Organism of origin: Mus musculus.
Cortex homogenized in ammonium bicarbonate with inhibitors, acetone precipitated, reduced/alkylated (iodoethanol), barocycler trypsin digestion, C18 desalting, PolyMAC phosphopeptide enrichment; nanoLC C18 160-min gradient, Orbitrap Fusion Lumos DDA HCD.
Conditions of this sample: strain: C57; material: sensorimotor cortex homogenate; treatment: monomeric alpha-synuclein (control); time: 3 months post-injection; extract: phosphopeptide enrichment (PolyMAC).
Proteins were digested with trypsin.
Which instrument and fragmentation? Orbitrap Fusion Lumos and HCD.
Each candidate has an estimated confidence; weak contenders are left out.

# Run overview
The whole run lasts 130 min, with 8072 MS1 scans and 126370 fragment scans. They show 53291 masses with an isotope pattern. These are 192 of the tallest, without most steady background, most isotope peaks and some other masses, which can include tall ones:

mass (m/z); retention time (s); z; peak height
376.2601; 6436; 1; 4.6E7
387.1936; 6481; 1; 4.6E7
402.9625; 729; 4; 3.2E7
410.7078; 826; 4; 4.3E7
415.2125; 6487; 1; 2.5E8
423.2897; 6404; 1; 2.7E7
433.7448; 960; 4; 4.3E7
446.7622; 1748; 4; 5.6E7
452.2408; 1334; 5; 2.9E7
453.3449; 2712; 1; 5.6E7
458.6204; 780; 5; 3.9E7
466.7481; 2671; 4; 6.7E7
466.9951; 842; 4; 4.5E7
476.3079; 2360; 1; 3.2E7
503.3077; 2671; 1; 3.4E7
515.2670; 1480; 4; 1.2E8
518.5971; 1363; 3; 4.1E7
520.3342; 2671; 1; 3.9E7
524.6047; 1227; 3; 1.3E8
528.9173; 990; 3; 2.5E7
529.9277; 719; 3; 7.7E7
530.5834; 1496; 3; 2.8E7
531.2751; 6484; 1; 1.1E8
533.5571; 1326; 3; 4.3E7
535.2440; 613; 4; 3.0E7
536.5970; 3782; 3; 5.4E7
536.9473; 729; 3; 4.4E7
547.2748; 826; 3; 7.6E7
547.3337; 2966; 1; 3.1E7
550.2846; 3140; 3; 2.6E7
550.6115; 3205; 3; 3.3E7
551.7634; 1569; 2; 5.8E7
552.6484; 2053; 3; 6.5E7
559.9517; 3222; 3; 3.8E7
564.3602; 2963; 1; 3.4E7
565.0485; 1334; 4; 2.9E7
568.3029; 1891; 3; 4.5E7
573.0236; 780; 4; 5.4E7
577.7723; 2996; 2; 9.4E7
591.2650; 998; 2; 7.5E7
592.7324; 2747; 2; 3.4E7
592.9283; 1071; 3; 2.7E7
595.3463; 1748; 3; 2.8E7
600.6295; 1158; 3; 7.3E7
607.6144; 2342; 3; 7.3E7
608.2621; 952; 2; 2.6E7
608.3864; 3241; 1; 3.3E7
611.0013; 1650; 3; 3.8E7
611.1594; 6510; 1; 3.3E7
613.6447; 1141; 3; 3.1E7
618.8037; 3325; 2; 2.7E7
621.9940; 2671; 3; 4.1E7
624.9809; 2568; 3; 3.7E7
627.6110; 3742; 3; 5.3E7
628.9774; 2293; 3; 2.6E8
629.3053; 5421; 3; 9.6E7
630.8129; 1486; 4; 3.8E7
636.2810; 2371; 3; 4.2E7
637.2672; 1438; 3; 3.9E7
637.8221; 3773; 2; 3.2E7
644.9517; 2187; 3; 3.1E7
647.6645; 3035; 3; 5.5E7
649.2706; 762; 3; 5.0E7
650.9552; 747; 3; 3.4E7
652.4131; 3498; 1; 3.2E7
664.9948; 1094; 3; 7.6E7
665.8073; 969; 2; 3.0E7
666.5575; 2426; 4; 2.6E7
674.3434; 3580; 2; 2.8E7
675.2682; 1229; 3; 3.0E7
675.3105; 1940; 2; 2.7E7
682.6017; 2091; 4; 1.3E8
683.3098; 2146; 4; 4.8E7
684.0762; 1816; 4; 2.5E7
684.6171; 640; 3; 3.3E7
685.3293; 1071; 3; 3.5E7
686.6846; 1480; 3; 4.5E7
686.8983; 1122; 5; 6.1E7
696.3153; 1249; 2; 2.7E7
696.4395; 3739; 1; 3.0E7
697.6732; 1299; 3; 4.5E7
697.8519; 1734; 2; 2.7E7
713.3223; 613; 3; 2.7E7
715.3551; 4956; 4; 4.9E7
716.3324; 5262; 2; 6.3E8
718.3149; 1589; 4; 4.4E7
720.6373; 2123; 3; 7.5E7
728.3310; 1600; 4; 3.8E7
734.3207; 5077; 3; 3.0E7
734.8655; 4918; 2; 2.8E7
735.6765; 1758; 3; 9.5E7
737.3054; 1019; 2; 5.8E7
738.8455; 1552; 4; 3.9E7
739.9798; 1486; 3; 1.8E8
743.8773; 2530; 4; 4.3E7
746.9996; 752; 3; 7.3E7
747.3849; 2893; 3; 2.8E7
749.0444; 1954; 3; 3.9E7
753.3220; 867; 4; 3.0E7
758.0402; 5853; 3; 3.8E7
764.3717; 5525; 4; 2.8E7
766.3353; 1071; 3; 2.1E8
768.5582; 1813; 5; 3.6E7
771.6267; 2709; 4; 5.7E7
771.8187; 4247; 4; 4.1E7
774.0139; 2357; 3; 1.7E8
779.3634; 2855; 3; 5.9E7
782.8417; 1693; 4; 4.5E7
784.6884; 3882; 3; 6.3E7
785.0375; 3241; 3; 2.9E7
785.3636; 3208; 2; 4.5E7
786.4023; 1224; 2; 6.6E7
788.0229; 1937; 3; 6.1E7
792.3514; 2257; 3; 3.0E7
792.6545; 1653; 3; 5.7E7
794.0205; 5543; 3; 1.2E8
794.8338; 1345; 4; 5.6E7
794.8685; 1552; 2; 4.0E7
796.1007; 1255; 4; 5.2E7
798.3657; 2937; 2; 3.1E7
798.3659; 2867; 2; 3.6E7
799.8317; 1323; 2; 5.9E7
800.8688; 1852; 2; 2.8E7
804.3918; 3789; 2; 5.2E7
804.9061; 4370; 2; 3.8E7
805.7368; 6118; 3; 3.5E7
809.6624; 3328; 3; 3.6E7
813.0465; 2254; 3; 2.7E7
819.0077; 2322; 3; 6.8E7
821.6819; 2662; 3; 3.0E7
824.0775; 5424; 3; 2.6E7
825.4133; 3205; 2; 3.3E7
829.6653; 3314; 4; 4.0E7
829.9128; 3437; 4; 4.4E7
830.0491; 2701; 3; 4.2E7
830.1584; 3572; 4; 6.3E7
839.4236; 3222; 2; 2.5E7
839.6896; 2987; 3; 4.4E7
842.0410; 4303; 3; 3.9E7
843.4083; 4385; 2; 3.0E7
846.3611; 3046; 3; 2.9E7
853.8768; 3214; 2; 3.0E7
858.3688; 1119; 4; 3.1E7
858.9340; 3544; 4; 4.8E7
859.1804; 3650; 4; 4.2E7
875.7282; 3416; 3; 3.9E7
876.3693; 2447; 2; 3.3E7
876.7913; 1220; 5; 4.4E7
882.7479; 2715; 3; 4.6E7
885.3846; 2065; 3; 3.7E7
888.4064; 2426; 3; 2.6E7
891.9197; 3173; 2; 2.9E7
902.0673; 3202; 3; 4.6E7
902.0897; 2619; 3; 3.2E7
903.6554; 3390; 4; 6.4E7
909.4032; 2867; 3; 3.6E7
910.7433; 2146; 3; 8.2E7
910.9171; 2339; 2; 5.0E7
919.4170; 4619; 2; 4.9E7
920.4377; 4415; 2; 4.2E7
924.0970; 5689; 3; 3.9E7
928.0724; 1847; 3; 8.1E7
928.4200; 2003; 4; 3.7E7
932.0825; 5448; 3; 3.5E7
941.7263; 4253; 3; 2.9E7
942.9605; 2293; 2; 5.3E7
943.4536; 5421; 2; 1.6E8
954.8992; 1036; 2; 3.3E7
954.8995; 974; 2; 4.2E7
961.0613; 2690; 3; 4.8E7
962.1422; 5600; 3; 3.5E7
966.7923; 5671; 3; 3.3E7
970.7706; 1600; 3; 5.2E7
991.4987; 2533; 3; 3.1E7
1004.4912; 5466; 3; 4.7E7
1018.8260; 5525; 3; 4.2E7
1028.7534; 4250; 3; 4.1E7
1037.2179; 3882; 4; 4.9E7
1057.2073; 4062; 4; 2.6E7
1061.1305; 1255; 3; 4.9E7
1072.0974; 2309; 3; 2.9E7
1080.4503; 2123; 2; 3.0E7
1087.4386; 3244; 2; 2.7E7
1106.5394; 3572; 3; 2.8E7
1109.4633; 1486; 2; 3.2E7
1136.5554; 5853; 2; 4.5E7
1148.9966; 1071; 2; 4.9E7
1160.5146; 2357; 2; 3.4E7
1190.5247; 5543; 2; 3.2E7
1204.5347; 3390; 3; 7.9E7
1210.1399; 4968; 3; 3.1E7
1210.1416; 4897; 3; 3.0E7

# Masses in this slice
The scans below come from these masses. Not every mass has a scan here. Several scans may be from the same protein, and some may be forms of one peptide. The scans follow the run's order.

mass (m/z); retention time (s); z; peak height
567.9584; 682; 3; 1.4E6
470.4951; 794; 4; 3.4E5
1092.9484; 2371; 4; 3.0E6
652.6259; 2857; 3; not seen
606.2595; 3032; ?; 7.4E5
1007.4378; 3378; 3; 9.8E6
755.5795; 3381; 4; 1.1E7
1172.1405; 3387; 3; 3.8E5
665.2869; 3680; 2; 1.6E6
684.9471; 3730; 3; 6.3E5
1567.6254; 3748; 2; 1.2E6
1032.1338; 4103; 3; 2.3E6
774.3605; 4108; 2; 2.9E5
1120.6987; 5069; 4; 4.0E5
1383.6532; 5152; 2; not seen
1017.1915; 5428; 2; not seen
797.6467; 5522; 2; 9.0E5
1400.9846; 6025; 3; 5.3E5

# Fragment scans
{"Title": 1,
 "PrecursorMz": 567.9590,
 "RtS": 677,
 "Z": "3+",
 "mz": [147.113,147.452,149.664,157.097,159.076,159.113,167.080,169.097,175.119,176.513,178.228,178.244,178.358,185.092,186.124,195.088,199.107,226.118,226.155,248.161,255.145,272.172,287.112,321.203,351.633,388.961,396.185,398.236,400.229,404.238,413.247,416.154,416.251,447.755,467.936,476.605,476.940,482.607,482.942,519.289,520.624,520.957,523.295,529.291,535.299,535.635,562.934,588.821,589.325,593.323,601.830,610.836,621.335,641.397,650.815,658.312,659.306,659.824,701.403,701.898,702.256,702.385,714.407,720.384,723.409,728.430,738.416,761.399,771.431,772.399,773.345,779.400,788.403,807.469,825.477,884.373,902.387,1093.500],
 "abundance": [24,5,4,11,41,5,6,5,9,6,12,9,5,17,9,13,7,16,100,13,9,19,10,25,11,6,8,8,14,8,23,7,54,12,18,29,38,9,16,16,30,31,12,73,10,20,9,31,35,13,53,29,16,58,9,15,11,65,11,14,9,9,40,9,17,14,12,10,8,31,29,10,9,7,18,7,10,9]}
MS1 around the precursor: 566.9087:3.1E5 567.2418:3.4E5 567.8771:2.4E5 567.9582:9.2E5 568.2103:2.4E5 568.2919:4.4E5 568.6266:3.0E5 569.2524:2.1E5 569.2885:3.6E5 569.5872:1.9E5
Ions assigned:
147.113: y1 +K
248.161: y2 +T
416.251: y4 +PA
641.397: y6 +PK
321.203: y6++
728.430: y7 +S
825.477: y8 +P
413.247: y8++
659.824: y12++
772.399: y14++ +PK
159.076: b2 +SA
398.236: y4-H2O
807.469: y8-H2O
404.238: y8-H2O++
447.755: y9-H3PO4++
610.836: y12-H3PO4++
650.815: y12-H2O++
723.409: y14-H3PO4++
779.400: b8-H3PO4
535.299: p-H3PO4+++
Peptide call: SAPKPQTS(ph)PSPKPATK
P(correct): 95%
Close rivals: -

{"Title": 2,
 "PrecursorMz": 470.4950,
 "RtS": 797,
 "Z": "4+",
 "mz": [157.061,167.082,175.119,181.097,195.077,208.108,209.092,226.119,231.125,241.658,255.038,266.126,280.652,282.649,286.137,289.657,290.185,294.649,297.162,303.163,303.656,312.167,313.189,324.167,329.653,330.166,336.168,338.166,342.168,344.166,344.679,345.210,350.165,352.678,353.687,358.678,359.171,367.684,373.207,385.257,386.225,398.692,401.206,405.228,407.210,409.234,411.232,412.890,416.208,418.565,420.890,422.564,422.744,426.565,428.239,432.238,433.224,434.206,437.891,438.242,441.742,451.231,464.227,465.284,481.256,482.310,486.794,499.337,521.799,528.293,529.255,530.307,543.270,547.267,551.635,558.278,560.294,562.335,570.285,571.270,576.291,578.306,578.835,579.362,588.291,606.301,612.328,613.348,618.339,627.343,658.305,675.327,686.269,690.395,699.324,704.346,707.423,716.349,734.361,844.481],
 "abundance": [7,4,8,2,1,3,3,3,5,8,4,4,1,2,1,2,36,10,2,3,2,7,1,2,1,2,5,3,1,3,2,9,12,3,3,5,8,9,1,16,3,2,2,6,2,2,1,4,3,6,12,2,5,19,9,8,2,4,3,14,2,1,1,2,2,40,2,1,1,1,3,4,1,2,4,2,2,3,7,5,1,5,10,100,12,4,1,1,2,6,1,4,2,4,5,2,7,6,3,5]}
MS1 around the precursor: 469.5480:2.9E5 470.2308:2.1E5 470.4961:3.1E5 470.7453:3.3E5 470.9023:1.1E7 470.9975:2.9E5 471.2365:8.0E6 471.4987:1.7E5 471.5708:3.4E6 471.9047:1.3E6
Ions assigned:
175.119: y1 +R
385.257: y3 +LP
482.310: y4 +P
241.658: y4++
579.362: y5 +P
290.185: y5++
405.228: b7++
699.324: b12++
465.284: y4-NH3
562.335: y5-NH3
Peptide call: ERLPELAM(ox)SPC(cam)PPLPR
P(correct): 60%
Close rivals: ERLPELAM(ox)SPPC(cam)PLPR (confidence 15%)
Two adjacent residues could be the other way round.

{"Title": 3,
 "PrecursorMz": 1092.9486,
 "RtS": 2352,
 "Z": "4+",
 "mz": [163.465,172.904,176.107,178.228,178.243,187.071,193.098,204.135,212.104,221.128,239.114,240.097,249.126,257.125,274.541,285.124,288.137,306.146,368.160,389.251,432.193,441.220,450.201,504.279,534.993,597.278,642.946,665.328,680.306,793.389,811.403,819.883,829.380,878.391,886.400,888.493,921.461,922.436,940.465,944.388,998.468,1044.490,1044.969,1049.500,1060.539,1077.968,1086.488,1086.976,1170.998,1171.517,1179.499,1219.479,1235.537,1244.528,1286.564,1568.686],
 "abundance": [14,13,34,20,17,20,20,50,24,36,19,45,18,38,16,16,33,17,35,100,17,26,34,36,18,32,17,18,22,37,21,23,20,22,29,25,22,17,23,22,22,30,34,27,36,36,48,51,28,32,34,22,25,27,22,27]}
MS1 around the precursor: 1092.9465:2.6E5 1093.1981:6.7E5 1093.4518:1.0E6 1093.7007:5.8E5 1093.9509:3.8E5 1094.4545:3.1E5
Ions assigned:
204.135: y2 +GK
389.251: y4 +GK
504.279: y5 +D
888.493: y8 +RVE
1060.539: y10 +GD
944.388: y17++
249.126: b2 +FT
306.146: b3 +G
811.403: b7
288.137: b3-H2O
680.306: b6-H2O
793.389: b7-H2O
921.461: b8-H2O
922.436: b8-NH3
1049.500: b9-H2O
221.128: a2
450.201: int(TGYQ)
Peptide call: FTGYQTIQQQS(ph)SSETEGEGGNTADAS(ph)SEEEGDRVEDGKGK
P(correct): 10%
Close rivals: FTGYQTIQQQSS(ph)SETEGEGGNTADAS(ph)SEEEGDRVEDGKGK (confidence 10%); FTGYQTIQQQS(ph)SSETEGEGGNTADASS(ph)EEEGDRVEDGKGK (confidence 10%); FTGYQTIQQQSSS(ph)ETEGEGGNTADAS(ph)SEEEGDRVEDGKGK (confidence 10%)
Same sequence; the site is what is uncertain.

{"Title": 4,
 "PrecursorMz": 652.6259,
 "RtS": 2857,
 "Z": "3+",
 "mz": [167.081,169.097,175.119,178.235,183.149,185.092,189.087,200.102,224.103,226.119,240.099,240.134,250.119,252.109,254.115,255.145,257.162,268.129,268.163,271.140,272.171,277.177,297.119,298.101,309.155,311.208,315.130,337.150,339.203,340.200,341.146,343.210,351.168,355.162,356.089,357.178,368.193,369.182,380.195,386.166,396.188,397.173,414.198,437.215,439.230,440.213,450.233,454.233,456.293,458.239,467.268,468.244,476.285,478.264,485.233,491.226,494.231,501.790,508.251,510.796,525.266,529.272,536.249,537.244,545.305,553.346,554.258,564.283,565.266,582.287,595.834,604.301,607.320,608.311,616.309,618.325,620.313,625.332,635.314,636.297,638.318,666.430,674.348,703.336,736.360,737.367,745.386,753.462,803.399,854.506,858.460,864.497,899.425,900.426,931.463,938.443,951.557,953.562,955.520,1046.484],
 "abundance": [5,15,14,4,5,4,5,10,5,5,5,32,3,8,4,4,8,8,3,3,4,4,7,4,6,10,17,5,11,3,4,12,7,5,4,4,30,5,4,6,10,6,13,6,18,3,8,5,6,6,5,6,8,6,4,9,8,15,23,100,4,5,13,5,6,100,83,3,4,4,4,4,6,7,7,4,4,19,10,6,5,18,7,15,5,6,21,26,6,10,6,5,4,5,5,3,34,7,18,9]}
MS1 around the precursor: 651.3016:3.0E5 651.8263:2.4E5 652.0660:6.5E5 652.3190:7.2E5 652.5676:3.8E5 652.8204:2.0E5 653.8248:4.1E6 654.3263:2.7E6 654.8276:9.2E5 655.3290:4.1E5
Ions assigned:
175.119: y1 +R
545.305: y4 +QIE
674.348: y5 +E
745.386: y6 +A
858.460: y7 +I
955.520: y8 +P
478.264: y8++
167.081: b2-H3PO4
254.115: b3-H3PO4
Peptide call: S(ph)PSDSSTASTPIAEQIER
P(correct): 25%
Close rivals: SPSDSSTAS(ph)TPIAEQIER (confidence 15%); SPSDSS(ph)TASTPIAEQIER (confidence 10%); SPSDSSTAST(ph)PIAEQIER (confidence 10%)
Same sequence; the site is what is uncertain.

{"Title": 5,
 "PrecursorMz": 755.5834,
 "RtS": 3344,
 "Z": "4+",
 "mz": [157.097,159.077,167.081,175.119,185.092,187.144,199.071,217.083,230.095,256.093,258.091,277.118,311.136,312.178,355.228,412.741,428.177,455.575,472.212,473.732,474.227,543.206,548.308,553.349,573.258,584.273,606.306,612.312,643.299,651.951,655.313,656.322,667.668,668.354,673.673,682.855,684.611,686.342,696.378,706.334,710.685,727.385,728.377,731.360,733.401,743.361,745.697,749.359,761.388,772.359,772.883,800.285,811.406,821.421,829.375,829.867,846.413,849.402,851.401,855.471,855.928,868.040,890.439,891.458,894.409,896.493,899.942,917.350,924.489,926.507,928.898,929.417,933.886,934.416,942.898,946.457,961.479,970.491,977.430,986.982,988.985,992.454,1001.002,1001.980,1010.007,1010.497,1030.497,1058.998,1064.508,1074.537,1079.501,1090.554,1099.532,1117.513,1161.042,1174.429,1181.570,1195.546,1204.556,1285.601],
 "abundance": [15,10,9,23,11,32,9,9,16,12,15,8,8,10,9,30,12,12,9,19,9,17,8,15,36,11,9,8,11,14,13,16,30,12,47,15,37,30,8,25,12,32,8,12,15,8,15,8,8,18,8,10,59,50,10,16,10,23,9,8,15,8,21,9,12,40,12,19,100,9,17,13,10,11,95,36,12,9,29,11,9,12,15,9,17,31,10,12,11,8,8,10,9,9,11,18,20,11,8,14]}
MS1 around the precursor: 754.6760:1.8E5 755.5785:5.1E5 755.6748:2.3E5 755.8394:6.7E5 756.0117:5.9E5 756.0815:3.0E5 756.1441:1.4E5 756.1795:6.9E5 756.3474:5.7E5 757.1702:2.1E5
Ions assigned:
175.119: y1 +R
312.178: y2 +H
472.212: y3 +C(cam)
573.258: y4 +T
686.342: y5 +I
849.402: y6 +Y
946.457: y7 +P
473.732: y7++
772.883: y12++
821.421: y13++ +P
868.040: y23+++
159.077: b2 +AS
855.928: y14-H3PO4++
256.093: b3-H2O
Peptide call: ASDSGPSSSSSSSSS(ph)PPRTPFPYITC(cam)HR
P(correct): 60%
Close rivals: -

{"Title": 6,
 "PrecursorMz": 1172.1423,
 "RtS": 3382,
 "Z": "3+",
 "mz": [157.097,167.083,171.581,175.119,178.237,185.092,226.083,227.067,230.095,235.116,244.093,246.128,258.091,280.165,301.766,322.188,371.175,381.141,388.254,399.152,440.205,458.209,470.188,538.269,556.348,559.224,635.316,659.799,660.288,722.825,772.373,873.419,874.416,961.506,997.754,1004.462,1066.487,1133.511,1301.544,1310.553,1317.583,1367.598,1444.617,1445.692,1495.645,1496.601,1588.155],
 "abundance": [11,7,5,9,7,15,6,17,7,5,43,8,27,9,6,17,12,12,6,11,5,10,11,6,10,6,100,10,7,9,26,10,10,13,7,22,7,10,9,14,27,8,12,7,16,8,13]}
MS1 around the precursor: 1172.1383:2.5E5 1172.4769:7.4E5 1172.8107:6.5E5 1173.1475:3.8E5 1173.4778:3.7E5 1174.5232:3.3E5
Ions assigned:
175.119: y1 +R
322.188: y2 +F
635.316: y5 +PSE
772.373: y6 +H
873.419: y7 +T
1004.462: y8 +M
1133.511: y9 +E
1317.583: y11 +PS
244.093: b2 +DQ
1444.617: y13-NH3
1310.553: y25-NH3++
226.083: b2-H2O
227.067: b2-NH3
157.097: int(GV)
167.083: int(SP-H2O)
185.092: int(SP)
230.095: int(PC(cam)-CO)
258.091: int(PC(cam))
371.175: int(PC(cam)L)
458.209: int(PC(cam)LS)
874.416: y7 13C
Peptide call: DQPS(ph)PC(cam)LSSAEDSGVEEGQGSPSEMTHPSEFR
P(correct): 30%
Close rivals: DQPSPC(cam)LSSAEDSGVEEGQGS(ph)PSEMTHPSEFR (confidence 25%); DQPSPC(cam)LS(ph)SAEDSGVEEGQGSPSEMTHPSEFR (confidence 10%); DQPSPC(cam)LSS(ph)AEDSGVEEGQGSPSEMTHPSEFR (confidence 10%)
Same sequence; the site is what is uncertain.

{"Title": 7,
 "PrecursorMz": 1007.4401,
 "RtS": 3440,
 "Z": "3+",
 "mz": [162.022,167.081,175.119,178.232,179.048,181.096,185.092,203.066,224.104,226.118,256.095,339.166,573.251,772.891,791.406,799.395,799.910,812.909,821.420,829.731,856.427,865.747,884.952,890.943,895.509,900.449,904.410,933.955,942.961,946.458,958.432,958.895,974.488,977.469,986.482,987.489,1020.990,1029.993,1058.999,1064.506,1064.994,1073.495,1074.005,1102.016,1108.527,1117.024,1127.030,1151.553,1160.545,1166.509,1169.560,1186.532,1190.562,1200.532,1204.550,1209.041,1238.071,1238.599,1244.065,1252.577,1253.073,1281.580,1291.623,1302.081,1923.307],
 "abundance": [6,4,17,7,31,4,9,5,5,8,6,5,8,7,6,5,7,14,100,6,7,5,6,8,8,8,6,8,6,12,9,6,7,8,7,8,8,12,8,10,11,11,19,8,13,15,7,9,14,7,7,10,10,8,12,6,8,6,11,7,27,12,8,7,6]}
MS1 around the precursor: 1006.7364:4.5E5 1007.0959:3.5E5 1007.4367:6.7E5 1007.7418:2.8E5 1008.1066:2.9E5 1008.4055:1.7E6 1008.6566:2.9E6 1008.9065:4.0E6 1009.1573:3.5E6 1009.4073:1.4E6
Ions assigned:
175.119: y1 +R
573.251: y4 +TC(cam)H
946.458: y7 +PYI
1190.562: y9 +PF
1291.623: y10 +T
772.891: y12++ +PR
821.420: y13++ +P
812.909: y13-NH3++
942.961: y16-H3PO4++
986.482: y17-H3PO4++
1029.993: y18-H3PO4++
1073.495: y19-H3PO4++
1117.024: y20-H3PO4++
1160.545: y21-H3PO4++
1200.532: y21-H2O++
1252.577: y23-H3PO4++
256.095: b3-H2O
167.081: int(PS-H2O)
185.092: int(PS)
203.066: int(SD)
1074.005: y19-H3PO4++ 13C
1253.073: y23-H3PO4++ 13C
Peptide call: ASDSGPSSSSSSSSS(ph)PPRTPFPYITC(cam)HR via the M+1 peak
P(correct): 70%
Close rivals: ASDSGPSSSSSSS(ph)SSPPRTPFPYITC(cam)HR via the M+1 peak (confidence 15%); ASDSGPSSSSSSSS(ph)SPPRTPFPYITC(cam)HR via the M+1 peak (confidence 10%)
Same sequence; the site is what is uncertain.

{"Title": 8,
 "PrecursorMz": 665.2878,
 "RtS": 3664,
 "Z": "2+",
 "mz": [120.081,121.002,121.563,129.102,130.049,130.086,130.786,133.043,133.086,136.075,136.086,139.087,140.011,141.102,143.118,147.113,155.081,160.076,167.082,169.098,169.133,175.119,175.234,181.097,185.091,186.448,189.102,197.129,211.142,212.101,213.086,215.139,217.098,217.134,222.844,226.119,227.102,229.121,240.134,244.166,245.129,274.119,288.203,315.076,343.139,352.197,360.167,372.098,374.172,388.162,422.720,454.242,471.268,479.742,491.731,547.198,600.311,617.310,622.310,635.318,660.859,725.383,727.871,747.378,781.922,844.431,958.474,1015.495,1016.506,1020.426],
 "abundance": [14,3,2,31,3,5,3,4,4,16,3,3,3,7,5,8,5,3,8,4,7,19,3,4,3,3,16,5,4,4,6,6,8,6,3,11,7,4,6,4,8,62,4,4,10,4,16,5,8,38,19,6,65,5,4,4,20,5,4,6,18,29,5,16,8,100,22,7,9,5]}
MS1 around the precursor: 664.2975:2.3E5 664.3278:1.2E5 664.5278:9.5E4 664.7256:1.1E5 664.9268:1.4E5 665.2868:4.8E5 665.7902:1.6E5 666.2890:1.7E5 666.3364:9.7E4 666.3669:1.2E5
Ions assigned:
175.119: y1 +R
471.268: y4 +PQA
600.311: y5 +E
747.378: y6 +F
844.431: y7 +P
422.720: y7++
958.474: y8 +N
479.742: y8++
1015.495: y9 +G
315.076: b2 +S(ph)F
372.098: b3 +G
454.242: y4-NH3
217.098: b2-H3PO4
274.119: b3-H3PO4
388.162: b4-H3PO4
140.011: a1
212.101: int(NP)
217.134: int(PF-CO)
226.119: int(PQ)
227.102: int(EP)
245.129: int(PF)
374.172: int(PFE)
120.081: Imm-F
Peptide call: S(ph)FGNPFEPQAR
P(correct): 99%
Close rivals: -

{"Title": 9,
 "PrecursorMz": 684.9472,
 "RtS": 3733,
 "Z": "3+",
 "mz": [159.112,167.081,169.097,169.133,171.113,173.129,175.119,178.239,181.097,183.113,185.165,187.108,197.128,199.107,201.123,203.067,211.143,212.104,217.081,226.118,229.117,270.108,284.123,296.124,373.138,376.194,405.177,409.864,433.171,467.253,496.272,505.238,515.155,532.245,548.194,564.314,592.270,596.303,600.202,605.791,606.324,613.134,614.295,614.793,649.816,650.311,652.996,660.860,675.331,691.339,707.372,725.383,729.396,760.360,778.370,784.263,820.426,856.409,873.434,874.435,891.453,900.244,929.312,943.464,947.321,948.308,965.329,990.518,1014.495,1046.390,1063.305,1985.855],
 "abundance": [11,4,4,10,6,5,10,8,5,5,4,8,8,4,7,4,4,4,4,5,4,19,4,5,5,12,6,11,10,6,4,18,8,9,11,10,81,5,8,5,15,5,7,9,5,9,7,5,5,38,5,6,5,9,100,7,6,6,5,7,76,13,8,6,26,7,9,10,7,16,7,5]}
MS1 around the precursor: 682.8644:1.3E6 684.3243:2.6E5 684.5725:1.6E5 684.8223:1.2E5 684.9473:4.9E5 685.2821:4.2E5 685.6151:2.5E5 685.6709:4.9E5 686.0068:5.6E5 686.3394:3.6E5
Ions assigned:
175.119: y1 +R
376.194: y3 +NS
505.238: y4 +E
592.270: y5 +S
691.339: y6 +V
778.370: y7 +S
891.453: y8 +L
990.518: y9 +V
203.067: b2 +DS
900.244: b8
1063.305: b9 +Y
760.360: y7-H2O
873.434: y8-H2O
874.435: y8-NH3
373.138: b4-H3PO4
613.134: b5-H2O
965.329: b9-H3PO4
159.112: int(SV-CO)
169.097: int(SV-H2O)
173.129: int(LS-CO)
183.113: int(LS-H2O)
187.108: int(SV)
201.123: int(LS)
217.081: int(SE)
270.108: int(PGD)
433.171: int(PGDY)
Peptide call: DSS(ph)TC(cam)PGDYVLSVSENSR
P(correct): 65%
Close rivals: DSST(ph)C(cam)PGDYVLSVSENSR (confidence 25%); DS(ph)STC(cam)PGDYVLSVSENSR (confidence 5%)
Same sequence; the site is what is uncertain.

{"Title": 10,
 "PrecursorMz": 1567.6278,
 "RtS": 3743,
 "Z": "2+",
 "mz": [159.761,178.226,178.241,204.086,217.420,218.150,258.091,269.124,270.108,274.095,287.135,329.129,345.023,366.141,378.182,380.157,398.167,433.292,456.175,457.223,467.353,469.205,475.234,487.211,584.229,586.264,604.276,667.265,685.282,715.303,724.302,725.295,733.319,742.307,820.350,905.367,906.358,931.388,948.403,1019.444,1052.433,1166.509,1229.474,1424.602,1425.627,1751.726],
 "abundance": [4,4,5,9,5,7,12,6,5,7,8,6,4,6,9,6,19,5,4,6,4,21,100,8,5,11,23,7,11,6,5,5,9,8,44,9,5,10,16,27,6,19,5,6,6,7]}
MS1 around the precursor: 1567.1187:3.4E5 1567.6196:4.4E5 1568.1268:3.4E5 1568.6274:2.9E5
Ions assigned:
218.150: y2 +AK
378.182: y3 +C(cam)
475.234: y4 +P
604.276: y5 +E
733.319: y6 +E
820.350: y7 +S
948.403: y8 +Q
1019.444: y9 +A
1166.509: y10 +F
1424.602: y12 +EE
487.211: b5
457.223: y4-H2O
586.264: y5-H2O
715.303: y6-H2O
931.388: y8-NH3
270.108: b3-H2O
398.167: b4-H2O
469.205: b5-H2O
685.282: b7-H2O
742.307: b8-H2O
905.367: b9-H2O
906.358: b9-NH3
1052.433: b10-H2O
258.091: int(PC(cam))
269.124: int(GTQ-H2O)
287.135: int(GTQ)
329.129: int(PC(cam)A)
Peptide call: EGTQASEGYFSQS(ph)QEEEFAQSEEPC(cam)AK via the M+1 peak
P(correct): 55%
Close rivals: EGTQASEGYFS(ph)QSQEEEFAQSEEPC(cam)AK via the M+1 peak (confidence 25%); EGTQAS(ph)EGYFSQSQEEEFAQSEEPC(cam)AK via the M+1 peak (confidence 5%)
Same sequence; the site is what is uncertain.

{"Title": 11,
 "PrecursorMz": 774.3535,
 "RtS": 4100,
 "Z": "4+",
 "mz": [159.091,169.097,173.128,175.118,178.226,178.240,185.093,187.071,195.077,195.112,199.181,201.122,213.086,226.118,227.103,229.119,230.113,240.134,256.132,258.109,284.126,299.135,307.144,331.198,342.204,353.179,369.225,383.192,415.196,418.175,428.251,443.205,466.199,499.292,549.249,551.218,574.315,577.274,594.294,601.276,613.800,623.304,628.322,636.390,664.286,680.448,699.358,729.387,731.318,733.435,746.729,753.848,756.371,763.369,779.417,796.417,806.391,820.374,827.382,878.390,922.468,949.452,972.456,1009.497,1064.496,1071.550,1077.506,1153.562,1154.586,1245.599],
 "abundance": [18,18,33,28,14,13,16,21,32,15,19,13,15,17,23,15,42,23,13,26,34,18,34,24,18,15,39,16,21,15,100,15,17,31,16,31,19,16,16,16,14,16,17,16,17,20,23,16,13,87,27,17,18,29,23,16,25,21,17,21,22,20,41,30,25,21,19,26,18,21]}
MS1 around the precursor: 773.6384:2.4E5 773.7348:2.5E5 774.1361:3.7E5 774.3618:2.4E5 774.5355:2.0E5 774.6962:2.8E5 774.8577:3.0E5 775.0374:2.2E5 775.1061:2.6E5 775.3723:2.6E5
Ions assigned:
331.198: y3 +PSK
428.251: y4 +P
499.292: y5 +A
628.322: y6 +E
796.417: y8 +PA
664.286: y13++
342.204: b3 +LID
699.358: b6 +LED
972.456: b9 +SAD
922.468: y10-H3PO4
1009.497: y11-H3PO4
806.391: y17-H3PO4++
199.181: a2
284.126: int(PGE)
383.192: int(PGEV)
Peptide call: LIDLEDSADVGEQPGEVGYSGS(ph)PAEAPPSK
P(correct): 85%
Close rivals: -

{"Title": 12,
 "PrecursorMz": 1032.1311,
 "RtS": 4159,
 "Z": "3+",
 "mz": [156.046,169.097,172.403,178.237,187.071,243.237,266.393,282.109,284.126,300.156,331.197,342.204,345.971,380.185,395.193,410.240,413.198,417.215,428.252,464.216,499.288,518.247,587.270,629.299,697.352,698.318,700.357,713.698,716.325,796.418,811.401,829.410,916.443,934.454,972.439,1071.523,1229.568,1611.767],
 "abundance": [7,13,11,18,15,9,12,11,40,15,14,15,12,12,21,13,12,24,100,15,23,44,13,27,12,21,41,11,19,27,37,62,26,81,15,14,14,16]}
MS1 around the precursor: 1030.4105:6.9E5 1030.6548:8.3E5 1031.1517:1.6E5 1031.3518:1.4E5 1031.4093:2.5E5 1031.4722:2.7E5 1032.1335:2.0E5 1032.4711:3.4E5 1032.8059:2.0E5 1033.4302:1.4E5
Same neutral mass as scan 11, in a different charge state. Shared peaks include scan 11's b3, b9, y3, y4, y5 and y8.
Ions assigned:
331.197: y3 +PSK
428.252: y4 +P
499.288: y5 +A
796.418: y8 +PAE
342.204: b3 +LID
972.439: b9
1071.523: b10 +V
410.240: y4-H2O
1229.568: y13-H3PO4
1611.767: y17-H3PO4
284.126: int(PGE)
395.193: int(EAPP)
Peptide call: LIDLEDSADVGEQPGEVGYSGS(ph)PAEAPPSK
P(correct): 60%
Close rivals: LIDLEDSADVGEQPGEVGYS(ph)GSPAEAPPSK (confidence 30%)
Same sequence; the site is what is uncertain.

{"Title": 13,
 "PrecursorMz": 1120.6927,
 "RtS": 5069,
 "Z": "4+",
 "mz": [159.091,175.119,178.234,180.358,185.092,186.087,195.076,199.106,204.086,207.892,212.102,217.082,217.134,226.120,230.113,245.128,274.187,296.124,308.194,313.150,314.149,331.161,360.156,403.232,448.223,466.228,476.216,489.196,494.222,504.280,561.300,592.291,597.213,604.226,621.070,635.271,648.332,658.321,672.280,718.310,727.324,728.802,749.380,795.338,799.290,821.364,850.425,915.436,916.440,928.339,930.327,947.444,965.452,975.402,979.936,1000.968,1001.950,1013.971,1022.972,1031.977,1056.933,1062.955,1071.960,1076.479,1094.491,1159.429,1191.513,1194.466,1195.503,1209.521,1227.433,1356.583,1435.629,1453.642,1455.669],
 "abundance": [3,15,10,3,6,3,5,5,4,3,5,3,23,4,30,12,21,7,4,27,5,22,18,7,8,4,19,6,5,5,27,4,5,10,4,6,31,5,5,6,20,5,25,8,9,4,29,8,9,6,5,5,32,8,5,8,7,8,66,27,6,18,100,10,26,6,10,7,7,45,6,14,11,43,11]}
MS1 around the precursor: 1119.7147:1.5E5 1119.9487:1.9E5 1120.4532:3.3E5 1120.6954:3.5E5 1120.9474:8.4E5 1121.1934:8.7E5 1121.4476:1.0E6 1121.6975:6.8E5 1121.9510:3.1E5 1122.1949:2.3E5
Ions assigned:
175.119: y1 +R
274.187: y2 +V
403.232: y3 +E
504.280: y4 +T
561.300: y5 +G
648.332: y6 +S
749.380: y7 +T
850.425: y8 +T
965.452: y9 +D
1094.491: y10 +E
1209.521: y11 +D
1356.583: y12 +F
1453.642: y13 +P
727.324: y13++
230.113: b2 +TQ
331.161: b3 +T
494.222: b4 +Y
947.444: y9-H2O
1076.479: y10-H2O
1191.513: y11-H2O
1435.629: y13-H2O
212.102: b2-H2O
313.150: b3-H2O
476.216: b4-H2O
466.228: a4
186.087: int(AN)
199.106: int(PT)
217.082: int(TD)
217.134: int(PF-CO)
245.128: int(PF)
360.156: int(PFD)
489.196: int(PFDE)
604.226: int(PFDED)
635.271: int(PFSSTD)
159.091: Imm-W
Peptide call: TQTYPTDWSDDES(ph)NNPFSSTDANGDSNPFDEDTTSGTEVR
P(correct): 20%
Close rivals: TQTYPTDWS(ph)DDESNNPFSSTDANGDSNPFDEDTTSGTEVR (confidence 20%); TQTYPTDWSDDESNNPFS(ph)STDANGDSNPFDEDTTSGTEVR (confidence 15%); TQTYPTDWSDDESNNPFSS(ph)TDANGDSNPFDEDTTSGTEVR (confidence 15%)
Same sequence; the site is what is uncertain.

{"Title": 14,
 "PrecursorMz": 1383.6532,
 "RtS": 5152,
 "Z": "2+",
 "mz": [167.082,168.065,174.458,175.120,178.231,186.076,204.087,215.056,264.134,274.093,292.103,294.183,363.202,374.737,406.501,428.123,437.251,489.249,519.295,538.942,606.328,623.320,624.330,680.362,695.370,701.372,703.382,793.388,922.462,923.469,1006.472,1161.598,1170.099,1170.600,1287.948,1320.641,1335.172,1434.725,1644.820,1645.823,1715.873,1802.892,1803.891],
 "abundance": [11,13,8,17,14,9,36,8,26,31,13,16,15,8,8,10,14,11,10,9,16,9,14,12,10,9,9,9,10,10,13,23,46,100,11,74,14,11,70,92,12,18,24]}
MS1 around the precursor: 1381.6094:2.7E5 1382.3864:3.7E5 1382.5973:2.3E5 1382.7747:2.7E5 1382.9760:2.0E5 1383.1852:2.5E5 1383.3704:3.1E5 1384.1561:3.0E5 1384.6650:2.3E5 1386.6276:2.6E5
Ions assigned:
175.120: y1 +R
437.251: y3 +YV
922.462: y7
1320.641: y11
1644.820: y14 +PNL
1715.873: y15 +A
1802.892: y16 +S
1170.099: y22++
428.123: b3 +YPS(ph)
1161.598: y22-NH3++
623.320: b6-H3PO4
294.183: int(PPV)
923.469: y7 13C
1170.600: y22++ 13C
1645.823: y14 13C
1803.891: y16 13C
Peptide call: YPS(ph)PPVGSVSAPNLPTAEENLEYVR
P(correct): 90%
Close rivals: -

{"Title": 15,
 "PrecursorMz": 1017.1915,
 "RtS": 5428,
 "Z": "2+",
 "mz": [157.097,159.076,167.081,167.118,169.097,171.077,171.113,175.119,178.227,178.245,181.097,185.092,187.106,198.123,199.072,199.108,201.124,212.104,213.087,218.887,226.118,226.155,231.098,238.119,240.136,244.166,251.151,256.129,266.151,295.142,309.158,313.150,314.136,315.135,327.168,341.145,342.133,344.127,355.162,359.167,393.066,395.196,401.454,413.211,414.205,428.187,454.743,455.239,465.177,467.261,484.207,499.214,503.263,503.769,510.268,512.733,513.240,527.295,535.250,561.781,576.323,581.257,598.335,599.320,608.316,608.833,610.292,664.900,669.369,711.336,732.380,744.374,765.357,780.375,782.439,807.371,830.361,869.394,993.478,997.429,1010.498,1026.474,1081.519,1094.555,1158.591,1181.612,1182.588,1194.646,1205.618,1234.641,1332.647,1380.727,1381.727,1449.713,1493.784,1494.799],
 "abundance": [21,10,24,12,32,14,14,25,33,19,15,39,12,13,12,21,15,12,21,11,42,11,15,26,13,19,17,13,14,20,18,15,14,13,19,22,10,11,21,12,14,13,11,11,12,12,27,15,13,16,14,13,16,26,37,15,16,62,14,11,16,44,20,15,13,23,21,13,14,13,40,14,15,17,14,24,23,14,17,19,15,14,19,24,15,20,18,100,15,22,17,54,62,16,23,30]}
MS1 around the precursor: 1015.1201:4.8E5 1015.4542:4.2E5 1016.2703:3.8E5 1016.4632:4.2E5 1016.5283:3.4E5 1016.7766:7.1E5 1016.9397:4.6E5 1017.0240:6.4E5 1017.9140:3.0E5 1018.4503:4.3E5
Ions assigned: no ion series assigned
Peptide call: no confident match

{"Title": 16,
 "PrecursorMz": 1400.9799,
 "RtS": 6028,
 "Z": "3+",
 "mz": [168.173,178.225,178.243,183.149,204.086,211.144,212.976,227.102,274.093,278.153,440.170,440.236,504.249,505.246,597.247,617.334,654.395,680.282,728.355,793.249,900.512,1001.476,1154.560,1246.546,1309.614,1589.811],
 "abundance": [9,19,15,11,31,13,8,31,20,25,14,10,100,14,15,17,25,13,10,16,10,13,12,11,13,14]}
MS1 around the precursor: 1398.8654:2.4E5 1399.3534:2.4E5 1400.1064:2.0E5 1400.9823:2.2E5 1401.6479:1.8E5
Ions assigned:
278.153: y2 +MK
504.249: y4 +PE
617.334: y5 +I
900.512: y8 +GLL
1154.560: y22++
728.355: b7
597.247: b6-H2O
Peptide call: DPSDTVLAS(ph)PQEQGEGLSSTAGSSELSELSQMGLLIPEMK via the M+2 peak
P(correct): 20%
Close rivals: DPSDTVLASPQEQGEGLSSTAGSSELSELS(ph)QMGLLIPEMK via the M+2 peak (confidence 20%); DPSDTVLASPQEQGEGLSSTAGSSELS(ph)ELSQMGLLIPEMK via the M+2 peak (confidence 5%)
Same sequence; the site is what is uncertain.

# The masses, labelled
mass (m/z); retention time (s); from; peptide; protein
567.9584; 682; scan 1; SAPKPQTS(ph)PSPKPATK; Cap1
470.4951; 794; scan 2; ERLPELAM(ox)SPC(cam)PPLPR (uncertain); -
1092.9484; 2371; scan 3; FTGYQTIQQQS(ph)SSETEGEGGNTADAS(ph)SEEEGDRVEDGKGK (only a guess); Hdgfl3, if the peptide is right
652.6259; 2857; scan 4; S(ph)PSDSSTASTPIAEQIER (only a guess); Dbn1, if the peptide is right
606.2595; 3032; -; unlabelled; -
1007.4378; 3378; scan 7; ASDSGPSSSSSSSSS(ph)PPRTPFPYITC(cam)HR via the M+1 peak (site uncertain); Dbn1
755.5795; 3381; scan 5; ASDSGPSSSSSSSSS(ph)PPRTPFPYITC(cam)HR (uncertain); Dbn1, if the peptide is right
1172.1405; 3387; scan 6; DQPS(ph)PC(cam)LSSAEDSGVEEGQGSPSEMTHPSEFR (only a guess); Plekhm2, if the peptide is right
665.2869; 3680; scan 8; S(ph)FGNPFEPQAR; Camkk1
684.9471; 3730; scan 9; DSS(ph)TC(cam)PGDYVLSVSENSR (site uncertain); Crkl
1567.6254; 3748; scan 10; EGTQASEGYFSQS(ph)QEEEFAQSEEPC(cam)AK via the M+1 peak (site uncertain); Dbn1
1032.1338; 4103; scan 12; LIDLEDSADVGEQPGEVGYSGS(ph)PAEAPPSK (site uncertain); Reps1
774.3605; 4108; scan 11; LIDLEDSADVGEQPGEVGYSGS(ph)PAEAPPSK; Reps1
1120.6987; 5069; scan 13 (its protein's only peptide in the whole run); TQTYPTDWSDDES(ph)NNPFSSTDANGDSNPFDEDTTSGTEVR (only a guess); Pacsin2, if the peptide is right (rests on one peptide)
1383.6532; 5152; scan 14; YPS(ph)PPVGSVSAPNLPTAEENLEYVR; Crkl
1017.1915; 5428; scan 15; unlabelled; -
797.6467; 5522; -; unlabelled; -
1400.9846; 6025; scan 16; DPSDTVLAS(ph)PQEQGEGLSSTAGSSELSELSQMGLLIPEMK via the M+2 peak (only a guess); Plekhm2, if the peptide is right

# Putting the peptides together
- Scans 7 and 10: 2 peptides of Drebrin (Dbn1, Q9QXS6). These scans cover residues 330-357 and 646-672 of its 706 residues. Scans 4 and 5 may belong here too.
- Scans 9 and 14: 2 peptides of Crk-like protein (Crkl, P47941). These scans cover residues 40-57 and 105-129 of its 303 residues.